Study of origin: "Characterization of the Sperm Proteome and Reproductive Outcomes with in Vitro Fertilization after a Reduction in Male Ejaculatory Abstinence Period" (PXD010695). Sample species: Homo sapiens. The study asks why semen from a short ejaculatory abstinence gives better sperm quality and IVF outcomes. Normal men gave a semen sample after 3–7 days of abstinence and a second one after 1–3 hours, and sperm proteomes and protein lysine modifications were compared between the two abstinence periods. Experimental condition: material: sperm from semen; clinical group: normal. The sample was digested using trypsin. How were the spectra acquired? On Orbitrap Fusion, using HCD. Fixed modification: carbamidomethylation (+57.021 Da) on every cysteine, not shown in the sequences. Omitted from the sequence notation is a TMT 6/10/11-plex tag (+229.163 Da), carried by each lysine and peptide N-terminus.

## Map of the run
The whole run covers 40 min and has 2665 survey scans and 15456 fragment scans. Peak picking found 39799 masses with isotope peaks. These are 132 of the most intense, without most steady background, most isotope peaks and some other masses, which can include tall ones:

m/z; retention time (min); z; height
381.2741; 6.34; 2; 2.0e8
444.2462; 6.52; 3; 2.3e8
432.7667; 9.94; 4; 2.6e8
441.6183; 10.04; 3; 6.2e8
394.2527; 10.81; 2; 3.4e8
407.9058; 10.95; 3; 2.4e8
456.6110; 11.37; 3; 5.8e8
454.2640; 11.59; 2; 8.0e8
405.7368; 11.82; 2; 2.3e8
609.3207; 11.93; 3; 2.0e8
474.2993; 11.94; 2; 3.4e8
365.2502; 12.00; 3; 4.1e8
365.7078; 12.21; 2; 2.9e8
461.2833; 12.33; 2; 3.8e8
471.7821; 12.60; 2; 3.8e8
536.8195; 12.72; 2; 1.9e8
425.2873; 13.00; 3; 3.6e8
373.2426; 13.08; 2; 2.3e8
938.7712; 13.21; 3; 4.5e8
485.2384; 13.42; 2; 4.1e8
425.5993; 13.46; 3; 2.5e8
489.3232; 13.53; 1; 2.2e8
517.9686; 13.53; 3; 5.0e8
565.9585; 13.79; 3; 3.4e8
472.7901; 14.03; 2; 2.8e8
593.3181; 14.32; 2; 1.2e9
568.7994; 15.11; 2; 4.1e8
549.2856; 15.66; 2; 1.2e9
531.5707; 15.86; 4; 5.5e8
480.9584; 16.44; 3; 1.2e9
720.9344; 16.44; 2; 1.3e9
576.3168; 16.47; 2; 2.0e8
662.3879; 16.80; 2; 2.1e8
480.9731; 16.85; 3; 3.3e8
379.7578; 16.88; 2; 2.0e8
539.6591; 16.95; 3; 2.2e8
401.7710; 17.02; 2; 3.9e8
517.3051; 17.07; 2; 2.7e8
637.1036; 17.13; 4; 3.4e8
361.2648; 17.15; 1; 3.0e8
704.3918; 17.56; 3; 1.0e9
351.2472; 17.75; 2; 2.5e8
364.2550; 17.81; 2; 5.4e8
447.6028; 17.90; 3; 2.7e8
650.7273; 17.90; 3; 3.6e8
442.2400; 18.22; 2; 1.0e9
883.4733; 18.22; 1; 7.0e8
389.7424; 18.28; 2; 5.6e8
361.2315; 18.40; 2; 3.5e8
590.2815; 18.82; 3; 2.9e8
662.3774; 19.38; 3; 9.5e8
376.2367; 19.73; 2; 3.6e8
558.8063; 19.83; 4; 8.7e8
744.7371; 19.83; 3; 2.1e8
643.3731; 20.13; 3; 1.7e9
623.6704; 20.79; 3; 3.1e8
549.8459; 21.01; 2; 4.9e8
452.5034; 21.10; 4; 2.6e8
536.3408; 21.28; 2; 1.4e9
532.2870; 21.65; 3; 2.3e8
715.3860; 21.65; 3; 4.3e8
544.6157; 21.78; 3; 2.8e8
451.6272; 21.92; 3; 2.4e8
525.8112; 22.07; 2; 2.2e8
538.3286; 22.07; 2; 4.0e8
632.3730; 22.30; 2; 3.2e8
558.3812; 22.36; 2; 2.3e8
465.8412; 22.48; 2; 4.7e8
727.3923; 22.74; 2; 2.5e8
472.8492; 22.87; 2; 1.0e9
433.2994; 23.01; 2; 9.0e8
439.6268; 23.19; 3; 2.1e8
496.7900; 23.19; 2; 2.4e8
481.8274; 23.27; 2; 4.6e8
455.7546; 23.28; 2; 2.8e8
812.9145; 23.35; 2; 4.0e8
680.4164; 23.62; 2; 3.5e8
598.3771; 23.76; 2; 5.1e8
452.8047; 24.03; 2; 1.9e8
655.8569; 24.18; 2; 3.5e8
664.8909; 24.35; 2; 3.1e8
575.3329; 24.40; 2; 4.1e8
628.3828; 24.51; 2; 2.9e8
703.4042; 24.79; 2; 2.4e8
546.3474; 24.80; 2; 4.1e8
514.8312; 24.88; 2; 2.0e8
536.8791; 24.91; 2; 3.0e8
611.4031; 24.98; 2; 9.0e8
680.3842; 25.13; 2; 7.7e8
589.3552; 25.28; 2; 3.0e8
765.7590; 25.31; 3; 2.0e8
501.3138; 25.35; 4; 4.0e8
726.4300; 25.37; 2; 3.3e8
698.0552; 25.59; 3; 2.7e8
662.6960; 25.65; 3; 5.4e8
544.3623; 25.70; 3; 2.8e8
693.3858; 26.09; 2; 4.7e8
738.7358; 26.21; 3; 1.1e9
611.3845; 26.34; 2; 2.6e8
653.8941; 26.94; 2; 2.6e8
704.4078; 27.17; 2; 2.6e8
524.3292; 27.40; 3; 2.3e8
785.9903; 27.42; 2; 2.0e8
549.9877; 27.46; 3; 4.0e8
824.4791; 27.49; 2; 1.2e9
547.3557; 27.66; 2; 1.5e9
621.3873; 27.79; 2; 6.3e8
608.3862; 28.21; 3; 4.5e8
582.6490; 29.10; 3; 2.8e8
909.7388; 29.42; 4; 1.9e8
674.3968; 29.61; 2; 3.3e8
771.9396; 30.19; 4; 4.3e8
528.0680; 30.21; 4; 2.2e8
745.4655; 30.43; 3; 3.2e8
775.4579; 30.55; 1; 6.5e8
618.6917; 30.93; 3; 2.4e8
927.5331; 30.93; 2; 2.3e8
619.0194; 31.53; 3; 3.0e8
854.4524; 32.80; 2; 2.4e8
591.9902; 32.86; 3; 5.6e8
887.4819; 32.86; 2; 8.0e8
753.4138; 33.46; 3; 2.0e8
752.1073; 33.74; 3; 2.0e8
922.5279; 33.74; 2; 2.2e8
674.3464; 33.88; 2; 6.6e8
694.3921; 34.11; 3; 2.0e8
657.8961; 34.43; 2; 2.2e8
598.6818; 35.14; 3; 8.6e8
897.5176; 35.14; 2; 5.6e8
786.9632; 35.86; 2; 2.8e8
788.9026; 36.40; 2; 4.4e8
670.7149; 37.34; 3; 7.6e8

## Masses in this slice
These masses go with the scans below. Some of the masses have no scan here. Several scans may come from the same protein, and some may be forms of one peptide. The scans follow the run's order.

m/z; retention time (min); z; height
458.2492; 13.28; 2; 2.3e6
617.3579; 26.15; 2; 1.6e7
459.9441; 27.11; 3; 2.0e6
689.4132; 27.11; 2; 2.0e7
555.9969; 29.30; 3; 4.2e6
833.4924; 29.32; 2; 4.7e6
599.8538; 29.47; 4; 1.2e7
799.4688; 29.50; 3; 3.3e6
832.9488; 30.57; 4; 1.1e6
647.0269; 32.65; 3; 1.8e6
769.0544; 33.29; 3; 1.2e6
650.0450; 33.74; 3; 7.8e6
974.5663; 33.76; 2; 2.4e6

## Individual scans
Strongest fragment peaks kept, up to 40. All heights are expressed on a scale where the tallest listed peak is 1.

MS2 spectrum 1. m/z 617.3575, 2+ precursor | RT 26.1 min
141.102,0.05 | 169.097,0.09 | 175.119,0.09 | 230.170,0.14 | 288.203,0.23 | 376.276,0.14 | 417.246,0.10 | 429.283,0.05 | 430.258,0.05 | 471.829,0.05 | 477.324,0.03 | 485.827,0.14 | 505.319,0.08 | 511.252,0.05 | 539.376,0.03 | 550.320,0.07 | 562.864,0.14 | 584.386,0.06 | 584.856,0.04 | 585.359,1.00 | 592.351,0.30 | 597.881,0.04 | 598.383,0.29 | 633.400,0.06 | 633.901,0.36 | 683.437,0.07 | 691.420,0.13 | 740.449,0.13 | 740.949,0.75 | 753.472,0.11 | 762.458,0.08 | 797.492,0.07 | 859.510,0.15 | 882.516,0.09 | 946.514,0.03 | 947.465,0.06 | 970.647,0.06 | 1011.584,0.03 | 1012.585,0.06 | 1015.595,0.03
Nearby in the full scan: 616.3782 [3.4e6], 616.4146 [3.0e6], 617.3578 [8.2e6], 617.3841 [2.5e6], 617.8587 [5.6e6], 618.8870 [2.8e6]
Best candidate: M(ox)LLVDELR, probability 0.90
Fragment matches:
141.102,0.05 ? | 169.097,0.09 ? | 175.119,0.09 y(1) | 230.170,0.14 whole tag | 288.203,0.23 y(2) | 376.276,0.14 ? | 417.246,0.10 y(3) | 429.283,0.05 ? | 430.258,0.05 ? | 471.829,0.05 ? | 477.324,0.03 ? | 485.827,0.14 ? | 505.319,0.08 ? | 511.252,0.05 ? | 539.376,0.03 b(3)-CH4SO | 550.320,0.07 ? | 562.864,0.14 ? | 584.386,0.06 ? | 584.856,0.04 ? | 585.359,1.00 b(3)-H2O | 592.351,0.30 ? | 597.881,0.04 ? | 598.383,0.29 ? | 633.400,0.06 ? | 633.901,0.36 ? | 683.437,0.07 ? | 691.420,0.13 ? | 740.449,0.13 ? | 740.949,0.75 ? | 753.472,0.11 b(5)-CH4SO | 762.458,0.08 ? | 797.492,0.07 ? | 859.510,0.15 ? | 882.516,0.09 b(6)-CH4SO | 946.514,0.03 b(6) | 947.465,0.06 ? | 970.647,0.06 ? | 1011.584,0.03 ? | 1012.585,0.06 ? | 1015.595,0.03 ?

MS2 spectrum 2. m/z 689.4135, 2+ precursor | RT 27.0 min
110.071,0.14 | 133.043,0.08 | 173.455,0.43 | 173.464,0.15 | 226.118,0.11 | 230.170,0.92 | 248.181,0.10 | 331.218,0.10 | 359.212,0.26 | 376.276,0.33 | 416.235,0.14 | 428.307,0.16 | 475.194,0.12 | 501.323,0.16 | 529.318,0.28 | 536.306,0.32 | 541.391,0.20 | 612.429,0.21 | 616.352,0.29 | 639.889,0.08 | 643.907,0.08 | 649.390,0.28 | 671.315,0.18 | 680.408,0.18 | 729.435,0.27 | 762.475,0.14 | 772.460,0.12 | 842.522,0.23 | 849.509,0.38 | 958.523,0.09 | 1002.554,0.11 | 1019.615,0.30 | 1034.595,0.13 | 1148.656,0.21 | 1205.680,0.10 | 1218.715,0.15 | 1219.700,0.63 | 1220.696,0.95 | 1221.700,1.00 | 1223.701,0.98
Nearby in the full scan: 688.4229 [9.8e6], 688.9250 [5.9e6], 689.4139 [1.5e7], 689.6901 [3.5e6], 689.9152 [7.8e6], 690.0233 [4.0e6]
Best candidate: EGLSLLCK, probability 0.99
Fragment matches:
110.071,0.14 ? | 133.043,0.08 immonium C(cam) | 173.455,0.43 ? | 173.464,0.15 ? | 226.118,0.11 ? | 230.170,0.92 whole tag | 248.181,0.10 ? | 331.218,0.10 a(1) | 359.212,0.26 b(1) | 376.276,0.33 y(1) | 416.235,0.14 b(2) | 428.307,0.16 ? | 475.194,0.12 ? | 501.323,0.16 a(3) | 529.318,0.28 b(3) | 536.306,0.32 y(2) | 541.391,0.20 ? | 612.429,0.21 ? | 616.352,0.29 b(4) | 639.889,0.08 ? | 643.907,0.08 ? | 649.390,0.28 y(3) | 671.315,0.18 ? | 680.408,0.18 precursor-H2O++ | 729.435,0.27 b(5) | 762.475,0.14 y(4) | 772.460,0.12 ? | 842.522,0.23 b(6) | 849.509,0.38 y(5) | 958.523,0.09 ? | 1002.554,0.11 b(7) | 1019.615,0.30 y(7) | 1034.595,0.13 ? | 1148.656,0.21 ? | 1205.680,0.10 ? | 1218.715,0.15 ? | 1219.700,0.63 ? | 1220.696,0.95 ? | 1221.700,1.00 ? | 1223.701,0.98 ?
Further peaks fit a co-eluting peptide: VVIACEGNPQVPVHFDG, charge 3, m/z 689.69; its peaks: b(2) at 428.307 | y(4) at 475.194 | b(3) at 541.391 | b(4) at 612.429 | y(6) at 671.315 | b(5) at 772.460 | b(7) at 958.523

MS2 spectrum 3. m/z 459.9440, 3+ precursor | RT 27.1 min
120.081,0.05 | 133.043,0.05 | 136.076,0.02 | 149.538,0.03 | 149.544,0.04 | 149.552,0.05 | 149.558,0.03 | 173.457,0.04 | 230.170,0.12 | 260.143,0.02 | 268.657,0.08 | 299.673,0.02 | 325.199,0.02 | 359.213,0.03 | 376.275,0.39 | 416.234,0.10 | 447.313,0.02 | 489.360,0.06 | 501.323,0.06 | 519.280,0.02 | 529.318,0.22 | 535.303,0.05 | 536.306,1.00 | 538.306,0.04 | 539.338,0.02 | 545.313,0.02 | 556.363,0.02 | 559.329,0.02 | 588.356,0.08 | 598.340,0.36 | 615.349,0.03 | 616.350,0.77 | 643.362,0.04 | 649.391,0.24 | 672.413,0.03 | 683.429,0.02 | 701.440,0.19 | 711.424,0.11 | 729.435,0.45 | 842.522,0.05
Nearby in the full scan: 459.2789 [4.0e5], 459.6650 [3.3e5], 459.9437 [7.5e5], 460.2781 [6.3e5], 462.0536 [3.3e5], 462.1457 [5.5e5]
The same neutral mass as scan 2, in a different charge state and at about the same time. Recurring here: that scan's b(2), b(3), b(4), b(5), b(6), y(1), y(2) and y(3).
Best candidate: EGLSLLCK, probability 0.99
Fragment matches:
120.081,0.05 ? | 133.043,0.05 immonium C(cam) | 136.076,0.02 ? | 149.538,0.03 ? | 149.544,0.04 ? | 149.552,0.05 ? | 149.558,0.03 ? | 173.457,0.04 ? | 230.170,0.12 whole tag | 260.143,0.02 y(2)-NH3++ | 268.657,0.08 y(2)++ | 299.673,0.02 ? | 325.199,0.02 y(3)++ | 359.213,0.03 b(1) | 376.275,0.39 y(1) | 416.234,0.10 b(2) | 447.313,0.02 ? | 489.360,0.06 ? | 501.323,0.06 a(3) | 519.280,0.02 y(2)-NH3 | 529.318,0.22 b(3) | 535.303,0.05 ? | 536.306,1.00 y(2) | 538.306,0.04 ? | 539.338,0.02 ? | 545.313,0.02 ? | 556.363,0.02 ? | 559.329,0.02 ? | 588.356,0.08 a(4) | 598.340,0.36 b(4)-H2O | 615.349,0.03 ? | 616.350,0.77 b(4) | 643.362,0.04 ? | 649.391,0.24 y(3) | 672.413,0.03 ? | 683.429,0.02 ? | 701.440,0.19 a(5) | 711.424,0.11 b(5)-H2O | 729.435,0.45 b(5) | 842.522,0.05 b(6)

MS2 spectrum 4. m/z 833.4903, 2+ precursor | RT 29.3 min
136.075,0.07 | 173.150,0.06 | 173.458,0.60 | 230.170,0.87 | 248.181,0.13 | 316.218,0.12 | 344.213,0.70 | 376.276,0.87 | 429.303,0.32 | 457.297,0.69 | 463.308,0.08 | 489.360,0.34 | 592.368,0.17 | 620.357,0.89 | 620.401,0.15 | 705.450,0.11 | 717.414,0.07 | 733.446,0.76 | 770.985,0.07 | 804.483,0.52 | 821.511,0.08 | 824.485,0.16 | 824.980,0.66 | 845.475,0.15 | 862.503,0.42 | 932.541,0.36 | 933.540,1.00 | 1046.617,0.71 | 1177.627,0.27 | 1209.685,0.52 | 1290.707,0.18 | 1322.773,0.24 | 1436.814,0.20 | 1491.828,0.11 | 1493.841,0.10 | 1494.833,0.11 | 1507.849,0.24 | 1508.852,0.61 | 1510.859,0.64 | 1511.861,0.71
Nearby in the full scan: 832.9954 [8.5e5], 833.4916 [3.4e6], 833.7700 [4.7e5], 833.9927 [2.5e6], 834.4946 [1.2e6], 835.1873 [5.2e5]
Best candidate: NLYLAQNMLK, probability 0.99
Fragment matches:
136.075,0.07 immonium Y | 173.150,0.06 ? | 173.458,0.60 ? | 230.170,0.87 whole tag | 248.181,0.13 ? | 316.218,0.12 a(1) | 344.213,0.70 b(1) | 376.276,0.87 y(1) | 429.303,0.32 a(2) | 457.297,0.69 b(2) | 463.308,0.08 ? | 489.360,0.34 y(2) | 592.368,0.17 a(3) | 620.357,0.89 b(3) | 620.401,0.15 y(3) | 705.450,0.11 a(4) | 717.414,0.07 y(4)-NH3 | 733.446,0.76 b(4) | 770.985,0.07 ? | 804.483,0.52 b(5) | 821.511,0.08 ? | 824.485,0.16 precursor-H2O++ | 824.980,0.66 precursor-NH3++ | 845.475,0.15 y(5)-NH3 | 862.503,0.42 y(5) | 932.541,0.36 b(6) | 933.540,1.00 y(6) | 1046.617,0.71 y(7) | 1177.627,0.27 b(8) | 1209.685,0.52 y(8) | 1290.707,0.18 b(9) | 1322.773,0.24 y(9) | 1436.814,0.20 ? | 1491.828,0.11 ? | 1493.841,0.10 ? | 1494.833,0.11 ? | 1507.849,0.24 ? | 1508.852,0.61 ? | 1510.859,0.64 ? | 1511.861,0.71 ?

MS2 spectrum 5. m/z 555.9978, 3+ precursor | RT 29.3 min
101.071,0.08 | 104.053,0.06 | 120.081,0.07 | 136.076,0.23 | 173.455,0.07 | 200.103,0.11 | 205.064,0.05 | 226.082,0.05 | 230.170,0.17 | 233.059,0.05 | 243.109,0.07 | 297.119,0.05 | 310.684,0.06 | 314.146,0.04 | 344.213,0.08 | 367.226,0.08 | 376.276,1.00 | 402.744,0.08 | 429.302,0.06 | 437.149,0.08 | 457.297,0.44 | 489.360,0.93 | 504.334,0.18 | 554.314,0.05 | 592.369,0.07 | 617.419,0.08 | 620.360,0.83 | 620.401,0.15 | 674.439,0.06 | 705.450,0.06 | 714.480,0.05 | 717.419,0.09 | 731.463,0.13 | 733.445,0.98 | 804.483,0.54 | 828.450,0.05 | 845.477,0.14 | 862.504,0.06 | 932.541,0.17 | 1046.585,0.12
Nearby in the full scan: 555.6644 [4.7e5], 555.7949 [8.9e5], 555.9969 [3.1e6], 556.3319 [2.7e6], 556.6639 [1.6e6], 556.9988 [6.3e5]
The same neutral mass as scan 4, in a different charge state and at about the same time. Shared peaks include that scan's b(3), b(4), b(5), b(6), y(1), y(2), y(3) and y(5).
Best candidate: NLYLAQNMLK, probability 0.99
Fragment matches:
101.071,0.08 immonium Q | 104.053,0.06 immonium M | 120.081,0.07 ? | 136.076,0.23 immonium Y | 173.455,0.07 ? | 200.103,0.11 internal AQ | 205.064,0.05 ? | 226.082,0.05 ? | 230.170,0.17 whole tag | 233.059,0.05 ? | 243.109,0.07 internal QN | 297.119,0.05 ? | 310.684,0.06 ? | 314.146,0.04 internal AQN | 344.213,0.08 b(1) | 367.226,0.08 ? | 376.276,1.00 y(1) | 402.744,0.08 ? | 429.302,0.06 a(2) | 437.149,0.08 ? | 457.297,0.44 b(2) | 489.360,0.93 y(2) | 504.334,0.18 ? | 554.314,0.05 ? | 592.369,0.07 a(3) | 617.419,0.08 ? | 620.360,0.83 b(3) | 620.401,0.15 y(3) | 674.439,0.06 ? | 705.450,0.06 a(4) | 714.480,0.05 ? | 717.419,0.09 y(4)-NH3 | 731.463,0.13 ? | 733.445,0.98 b(4) | 804.483,0.54 b(5) | 828.450,0.05 ? | 845.477,0.14 y(5)-NH3 | 862.504,0.06 y(5) | 932.541,0.17 b(6) | 1046.585,0.12 b(7)

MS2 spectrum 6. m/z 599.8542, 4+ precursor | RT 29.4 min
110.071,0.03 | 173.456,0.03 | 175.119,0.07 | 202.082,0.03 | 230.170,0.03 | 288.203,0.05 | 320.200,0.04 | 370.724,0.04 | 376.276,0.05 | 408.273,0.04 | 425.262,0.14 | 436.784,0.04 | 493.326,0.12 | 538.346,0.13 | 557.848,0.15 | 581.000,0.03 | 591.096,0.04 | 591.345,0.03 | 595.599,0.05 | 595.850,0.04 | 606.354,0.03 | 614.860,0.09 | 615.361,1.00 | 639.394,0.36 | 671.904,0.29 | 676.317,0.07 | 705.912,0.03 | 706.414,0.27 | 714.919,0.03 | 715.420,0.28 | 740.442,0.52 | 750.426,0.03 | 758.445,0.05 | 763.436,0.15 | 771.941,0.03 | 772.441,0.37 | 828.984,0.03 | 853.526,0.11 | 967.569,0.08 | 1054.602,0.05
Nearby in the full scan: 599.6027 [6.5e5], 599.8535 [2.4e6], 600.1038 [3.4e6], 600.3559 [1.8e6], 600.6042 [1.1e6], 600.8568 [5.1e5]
Best candidate: KVEGLEDLSNLTTLHLR, probability 0.99
Fragment matches:
110.071,0.03 immonium H | 173.456,0.03 ? | 175.119,0.07 y(1) | 202.082,0.03 internal SN | 230.170,0.03 whole tag | 288.203,0.05 y(2) | 320.200,0.04 y(5)++ | 370.724,0.04 y(6)++ | 376.276,0.05 ? | 408.273,0.04 b(3)++ | 425.262,0.14 y(3) | 436.784,0.04 b(4)++ | 493.326,0.12 b(5)++ | 538.346,0.13 y(4) | 557.848,0.15 b(6)++ | 581.000,0.03 ? | 591.096,0.04 ? | 591.345,0.03 ? | 595.599,0.05 precursor-NH3++++ | 595.850,0.04 precursor-NH3++++ M+1 | 606.354,0.03 b(7)-H2O++ | 614.860,0.09 ? | 615.361,1.00 b(7)++ | 639.394,0.36 y(5) | 671.904,0.29 b(8)++ | 676.317,0.07 ? | 705.912,0.03 ? | 706.414,0.27 b(9)-H2O++ | 714.919,0.03 ? | 715.420,0.28 b(9)++ | 740.442,0.52 y(6) | 750.426,0.03 ? | 758.445,0.05 ? | 763.436,0.15 b(10)-H2O++ | 771.941,0.03 ? | 772.441,0.37 b(10)++ | 828.984,0.03 b(11)++ | 853.526,0.11 y(7) | 967.569,0.08 y(8) | 1054.602,0.05 y(9)

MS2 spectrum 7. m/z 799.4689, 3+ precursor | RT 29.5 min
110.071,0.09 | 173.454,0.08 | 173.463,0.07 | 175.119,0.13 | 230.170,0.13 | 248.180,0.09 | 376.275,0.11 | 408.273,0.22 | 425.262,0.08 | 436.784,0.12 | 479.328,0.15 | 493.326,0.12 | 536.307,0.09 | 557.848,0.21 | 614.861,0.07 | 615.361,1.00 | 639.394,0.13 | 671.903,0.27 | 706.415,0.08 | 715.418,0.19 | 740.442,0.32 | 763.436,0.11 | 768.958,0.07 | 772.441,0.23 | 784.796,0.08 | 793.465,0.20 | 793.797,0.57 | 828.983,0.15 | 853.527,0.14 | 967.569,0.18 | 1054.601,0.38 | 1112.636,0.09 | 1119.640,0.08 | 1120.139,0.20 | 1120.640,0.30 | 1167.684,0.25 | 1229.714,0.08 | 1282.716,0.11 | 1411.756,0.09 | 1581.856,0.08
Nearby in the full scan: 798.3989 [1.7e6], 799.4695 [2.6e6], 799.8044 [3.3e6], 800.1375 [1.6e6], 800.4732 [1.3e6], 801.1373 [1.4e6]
Same neutral mass as scan 6, in a different charge state and at about the same time. Recurring here: scan 6's b(11)++, y(1), y(3), y(5), y(6), y(7), y(8) and y(9).
Best candidate: KVEGLEDLSNLTTLHLR, probability 0.99
Fragment matches:
110.071,0.09 immonium H | 173.454,0.08 ? | 173.463,0.07 ? | 175.119,0.13 y(1) | 230.170,0.13 whole tag | 248.180,0.09 ? | 376.275,0.11 ? | 408.273,0.22 b(3)++ | 425.262,0.08 y(3) | 436.784,0.12 b(4)++ | 479.328,0.15 ? | 493.326,0.12 b(5)++ | 536.307,0.09 ? | 557.848,0.21 b(6)++ | 614.861,0.07 ? | 615.361,1.00 b(7)++ | 639.394,0.13 y(5) | 671.903,0.27 b(8)++ | 706.415,0.08 b(9)-H2O++ | 715.418,0.19 b(9)++ | 740.442,0.32 y(6) | 763.436,0.11 b(10)-H2O++ | 768.958,0.07 ? | 772.441,0.23 b(10)++ | 784.796,0.08 ? | 793.465,0.20 precursor-H2O+++ | 793.797,0.57 precursor-NH3+++ | 828.983,0.15 b(11)++ | 853.527,0.14 y(7) | 967.569,0.18 y(8) | 1054.601,0.38 y(9) | 1112.636,0.09 ? | 1119.640,0.08 ? | 1120.139,0.20 ? | 1120.640,0.30 ? | 1167.684,0.25 y(10) | 1229.714,0.08 b(7) | 1282.716,0.11 y(11) | 1411.756,0.09 y(12) | 1581.856,0.08 y(14)

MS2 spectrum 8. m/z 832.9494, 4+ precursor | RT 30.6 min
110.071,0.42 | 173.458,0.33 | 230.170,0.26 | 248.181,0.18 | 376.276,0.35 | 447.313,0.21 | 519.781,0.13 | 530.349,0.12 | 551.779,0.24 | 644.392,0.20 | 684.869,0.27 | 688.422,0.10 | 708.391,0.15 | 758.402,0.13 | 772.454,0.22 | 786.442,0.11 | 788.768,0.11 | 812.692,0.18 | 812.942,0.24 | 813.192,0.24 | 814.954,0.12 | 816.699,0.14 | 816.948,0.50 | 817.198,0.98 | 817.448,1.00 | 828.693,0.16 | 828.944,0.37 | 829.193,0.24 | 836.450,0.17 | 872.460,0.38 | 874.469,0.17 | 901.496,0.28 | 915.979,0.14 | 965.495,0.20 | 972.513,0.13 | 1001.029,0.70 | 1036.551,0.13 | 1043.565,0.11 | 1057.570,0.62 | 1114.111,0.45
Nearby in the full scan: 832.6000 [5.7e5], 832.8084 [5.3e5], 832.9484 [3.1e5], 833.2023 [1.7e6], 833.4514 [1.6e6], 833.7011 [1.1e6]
Best candidate: FYQNNKDFIDSLGLLHEQNM(ox)AK, probability 0.99
Fragment matches:
110.071,0.42 immonium H | 173.458,0.33 ? | 230.170,0.26 whole tag | 248.181,0.18 ? | 376.276,0.35 y(1) | 447.313,0.21 y(2) | 519.781,0.13 y(7)-CH4SO++ | 530.349,0.12 y(3)-CH4SO | 551.779,0.24 y(7)++ | 644.392,0.20 y(4)-CH4SO | 684.869,0.27 b(7)++ | 688.422,0.10 ? | 708.391,0.15 y(4) | 758.402,0.13 b(8)++ | 772.454,0.22 y(5)-CH4SO | 786.442,0.11 ? | 788.768,0.11 b(16)+++ | 812.692,0.18 ? | 812.942,0.24 ? | 813.192,0.24 ? | 814.954,0.12 b(9)++ | 816.699,0.14 ? | 816.948,0.50 precursor-CH4SO++++ | 817.198,0.98 precursor-CH4SO++++ M+1 | 817.448,1.00 precursor-CH4SO++++ M+2 | 828.693,0.16 precursor-NH3++++ | 828.944,0.37 precursor-NH3++++ M+1 | 829.193,0.24 precursor-NH3++++ M+2 | 836.450,0.17 y(5) | 872.460,0.38 b(10)++ | 874.469,0.17 b(18)+++ | 901.496,0.28 y(6)-CH4SO | 915.979,0.14 b(11)++ | 965.495,0.20 y(6) | 972.513,0.13 b(12)++ | 1001.029,0.70 b(13)++ | 1036.551,0.13 ? | 1043.565,0.11 ? | 1057.570,0.62 b(14)++ | 1114.111,0.45 b(15)++

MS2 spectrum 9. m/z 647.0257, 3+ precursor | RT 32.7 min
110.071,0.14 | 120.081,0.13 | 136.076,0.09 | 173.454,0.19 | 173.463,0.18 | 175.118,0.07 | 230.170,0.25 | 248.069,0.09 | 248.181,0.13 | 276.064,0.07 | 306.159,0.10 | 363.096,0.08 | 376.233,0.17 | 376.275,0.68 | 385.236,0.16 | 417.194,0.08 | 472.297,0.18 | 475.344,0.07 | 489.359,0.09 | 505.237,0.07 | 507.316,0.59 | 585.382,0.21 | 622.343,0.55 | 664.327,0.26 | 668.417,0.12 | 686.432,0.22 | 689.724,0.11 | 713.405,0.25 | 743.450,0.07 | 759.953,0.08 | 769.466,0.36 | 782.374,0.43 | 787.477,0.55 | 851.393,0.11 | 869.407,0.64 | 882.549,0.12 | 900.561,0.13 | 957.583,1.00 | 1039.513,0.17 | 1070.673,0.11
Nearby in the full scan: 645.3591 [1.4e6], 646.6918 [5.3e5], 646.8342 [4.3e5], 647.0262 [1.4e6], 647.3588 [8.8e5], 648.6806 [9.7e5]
Best candidate: EILTTLGLSCDMK, probability 0.99
Fragment matches:
110.071,0.14 ? | 120.081,0.13 ? | 136.076,0.09 ? | 173.454,0.19 ? | 173.463,0.18 ? | 175.118,0.07 ? | 230.170,0.25 whole tag | 248.069,0.09 internal SC | 248.181,0.13 ? | 276.064,0.07 internal CD | 306.159,0.10 ? | 363.096,0.08 internal SCD | 376.233,0.17 ? | 376.275,0.68 y(1) | 385.236,0.16 ? | 417.194,0.08 ? | 472.297,0.18 b(2) | 475.344,0.07 ? | 489.359,0.09 ? | 505.237,0.07 ? | 507.316,0.59 y(2) | 585.382,0.21 b(3) | 622.343,0.55 y(3) | 664.327,0.26 ? | 668.417,0.12 b(4)-H2O | 686.432,0.22 b(4) | 689.724,0.11 ? | 713.405,0.25 ? | 743.450,0.07 ? | 759.953,0.08 ? | 769.466,0.36 b(5)-H2O | 782.374,0.43 y(4) | 787.477,0.55 b(5) | 851.393,0.11 y(5)-H2O | 869.407,0.64 y(5) | 882.549,0.12 b(6)-H2O | 900.561,0.13 b(6) | 957.583,1.00 b(7) | 1039.513,0.17 y(7) | 1070.673,0.11 b(8)

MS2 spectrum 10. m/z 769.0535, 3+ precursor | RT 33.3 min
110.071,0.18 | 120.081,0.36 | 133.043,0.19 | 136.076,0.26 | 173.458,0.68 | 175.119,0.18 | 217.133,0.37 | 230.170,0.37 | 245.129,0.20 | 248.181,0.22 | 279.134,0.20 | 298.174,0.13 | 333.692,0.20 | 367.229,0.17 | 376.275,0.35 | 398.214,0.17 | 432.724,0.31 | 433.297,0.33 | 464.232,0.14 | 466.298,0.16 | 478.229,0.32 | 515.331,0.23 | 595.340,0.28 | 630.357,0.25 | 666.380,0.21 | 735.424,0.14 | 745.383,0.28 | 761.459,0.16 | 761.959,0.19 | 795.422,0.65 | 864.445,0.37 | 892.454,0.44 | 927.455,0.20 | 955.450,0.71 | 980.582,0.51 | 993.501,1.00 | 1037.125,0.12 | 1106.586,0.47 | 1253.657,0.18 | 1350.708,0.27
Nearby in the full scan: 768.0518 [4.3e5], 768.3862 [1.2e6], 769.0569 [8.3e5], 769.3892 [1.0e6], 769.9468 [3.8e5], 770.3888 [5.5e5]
Best candidate: HVEAECPFLTFDDLLNR, probability 0.99
Fragment matches:
110.071,0.18 immonium H | 120.081,0.36 immonium F | 133.043,0.19 immonium C(cam) | 136.076,0.26 ? | 173.458,0.68 ? | 175.119,0.18 y(1) | 217.133,0.37 internal PF-CO | 230.170,0.37 whole tag | 245.129,0.20 internal PF | 248.181,0.22 ? | 279.134,0.20 ? | 298.174,0.13 b(3)++ | 333.692,0.20 b(4)++ | 367.229,0.17 b(1) | 376.275,0.35 ? | 398.214,0.17 b(5)++ | 432.724,0.31 ? | 433.297,0.33 ? | 464.232,0.14 ? | 466.298,0.16 b(2) | 478.229,0.32 b(6)++ | 515.331,0.23 y(4) | 595.340,0.28 b(3) | 630.357,0.25 y(5) | 666.380,0.21 b(4) | 735.424,0.14 ? | 745.383,0.28 y(6) | 761.459,0.16 ? | 761.959,0.19 ? | 795.422,0.65 b(5) | 864.445,0.37 ? | 892.454,0.44 y(7) | 927.455,0.20 a(6) | 955.450,0.71 b(6) | 980.582,0.51 ? | 993.501,1.00 y(8) | 1037.125,0.12 ? | 1106.586,0.47 y(9) | 1253.657,0.18 y(10) | 1350.708,0.27 y(11)

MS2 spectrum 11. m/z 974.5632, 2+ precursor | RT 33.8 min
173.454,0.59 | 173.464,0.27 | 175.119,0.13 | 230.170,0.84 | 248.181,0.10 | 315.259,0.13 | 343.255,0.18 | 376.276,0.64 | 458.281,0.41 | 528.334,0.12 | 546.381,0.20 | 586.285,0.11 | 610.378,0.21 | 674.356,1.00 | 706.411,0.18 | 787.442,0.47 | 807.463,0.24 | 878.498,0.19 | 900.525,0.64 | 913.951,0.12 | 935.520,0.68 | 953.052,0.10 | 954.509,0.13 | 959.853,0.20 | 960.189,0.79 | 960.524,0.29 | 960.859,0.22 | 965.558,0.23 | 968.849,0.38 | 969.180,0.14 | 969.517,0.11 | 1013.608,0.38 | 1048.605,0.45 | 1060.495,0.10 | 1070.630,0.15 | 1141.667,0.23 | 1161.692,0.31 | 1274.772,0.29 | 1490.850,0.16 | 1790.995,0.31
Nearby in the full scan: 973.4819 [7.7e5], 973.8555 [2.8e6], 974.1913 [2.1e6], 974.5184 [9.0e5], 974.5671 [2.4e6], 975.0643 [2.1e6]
Best candidate: LDTDILLGATCGLK, probability 0.99
Fragment matches:
173.454,0.59 ? | 173.464,0.27 ? | 175.119,0.13 ? | 230.170,0.84 whole tag | 248.181,0.10 ? | 315.259,0.13 a(1) | 343.255,0.18 b(1) | 376.276,0.64 y(1) | 458.281,0.41 b(2) | 528.334,0.12 ? | 546.381,0.20 y(3) | 586.285,0.11 ? | 610.378,0.21 ? | 674.356,1.00 b(4) | 706.411,0.18 y(4) | 787.442,0.47 b(5) | 807.463,0.24 y(5) | 878.498,0.19 y(6) | 900.525,0.64 b(6) | 913.951,0.12 ? | 935.520,0.68 y(7) | 953.052,0.10 ? | 954.509,0.13 ? | 959.853,0.20 ? | 960.189,0.79 ? | 960.524,0.29 ? | 960.859,0.22 ? | 965.558,0.23 precursor-H2O++ | 968.849,0.38 ? | 969.180,0.14 ? | 969.517,0.11 ? | 1013.608,0.38 b(7) | 1048.605,0.45 y(8) | 1060.495,0.10 ? | 1070.630,0.15 b(8) | 1141.667,0.23 b(9) | 1161.692,0.31 y(9) | 1274.772,0.29 y(10) | 1490.850,0.16 y(12) | 1790.995,0.31 ?

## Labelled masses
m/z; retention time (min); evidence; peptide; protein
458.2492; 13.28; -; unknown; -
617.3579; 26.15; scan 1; M(ox)LLVDELR; ARF4
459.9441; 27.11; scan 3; EGLSLLCK; LRRC23
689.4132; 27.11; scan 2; EGLSLLCK; LRRC23
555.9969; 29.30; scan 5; NLYLAQNMLK; LRRC23
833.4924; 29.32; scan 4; NLYLAQNMLK; LRRC23
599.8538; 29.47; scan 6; KVEGLEDLSNLTTLHLR; LRRC23
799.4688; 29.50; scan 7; KVEGLEDLSNLTTLHLR; LRRC23
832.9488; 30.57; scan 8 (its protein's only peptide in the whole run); FYQNNKDFIDSLGLLHEQNM(ox)AK; EIF3M (rests on one peptide)
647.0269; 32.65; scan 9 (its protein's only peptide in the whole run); EILTTLGLSCDMK; HLCS (rests on one peptide)
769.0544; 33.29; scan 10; HVEAECPFLTFDDLLNR; NARS1
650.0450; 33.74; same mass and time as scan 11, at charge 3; LDTDILLGATCGLK; PGP
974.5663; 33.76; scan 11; LDTDILLGATCGLK; PGP

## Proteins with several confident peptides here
- Scans 2, 3, 4, 5, 6 and 7: 3 peptides of Leucine-rich repeat-containing protein 23 (LRRC23, Q53EV4). These scans cover residues 55-62 and 204-230 of its 343 residues.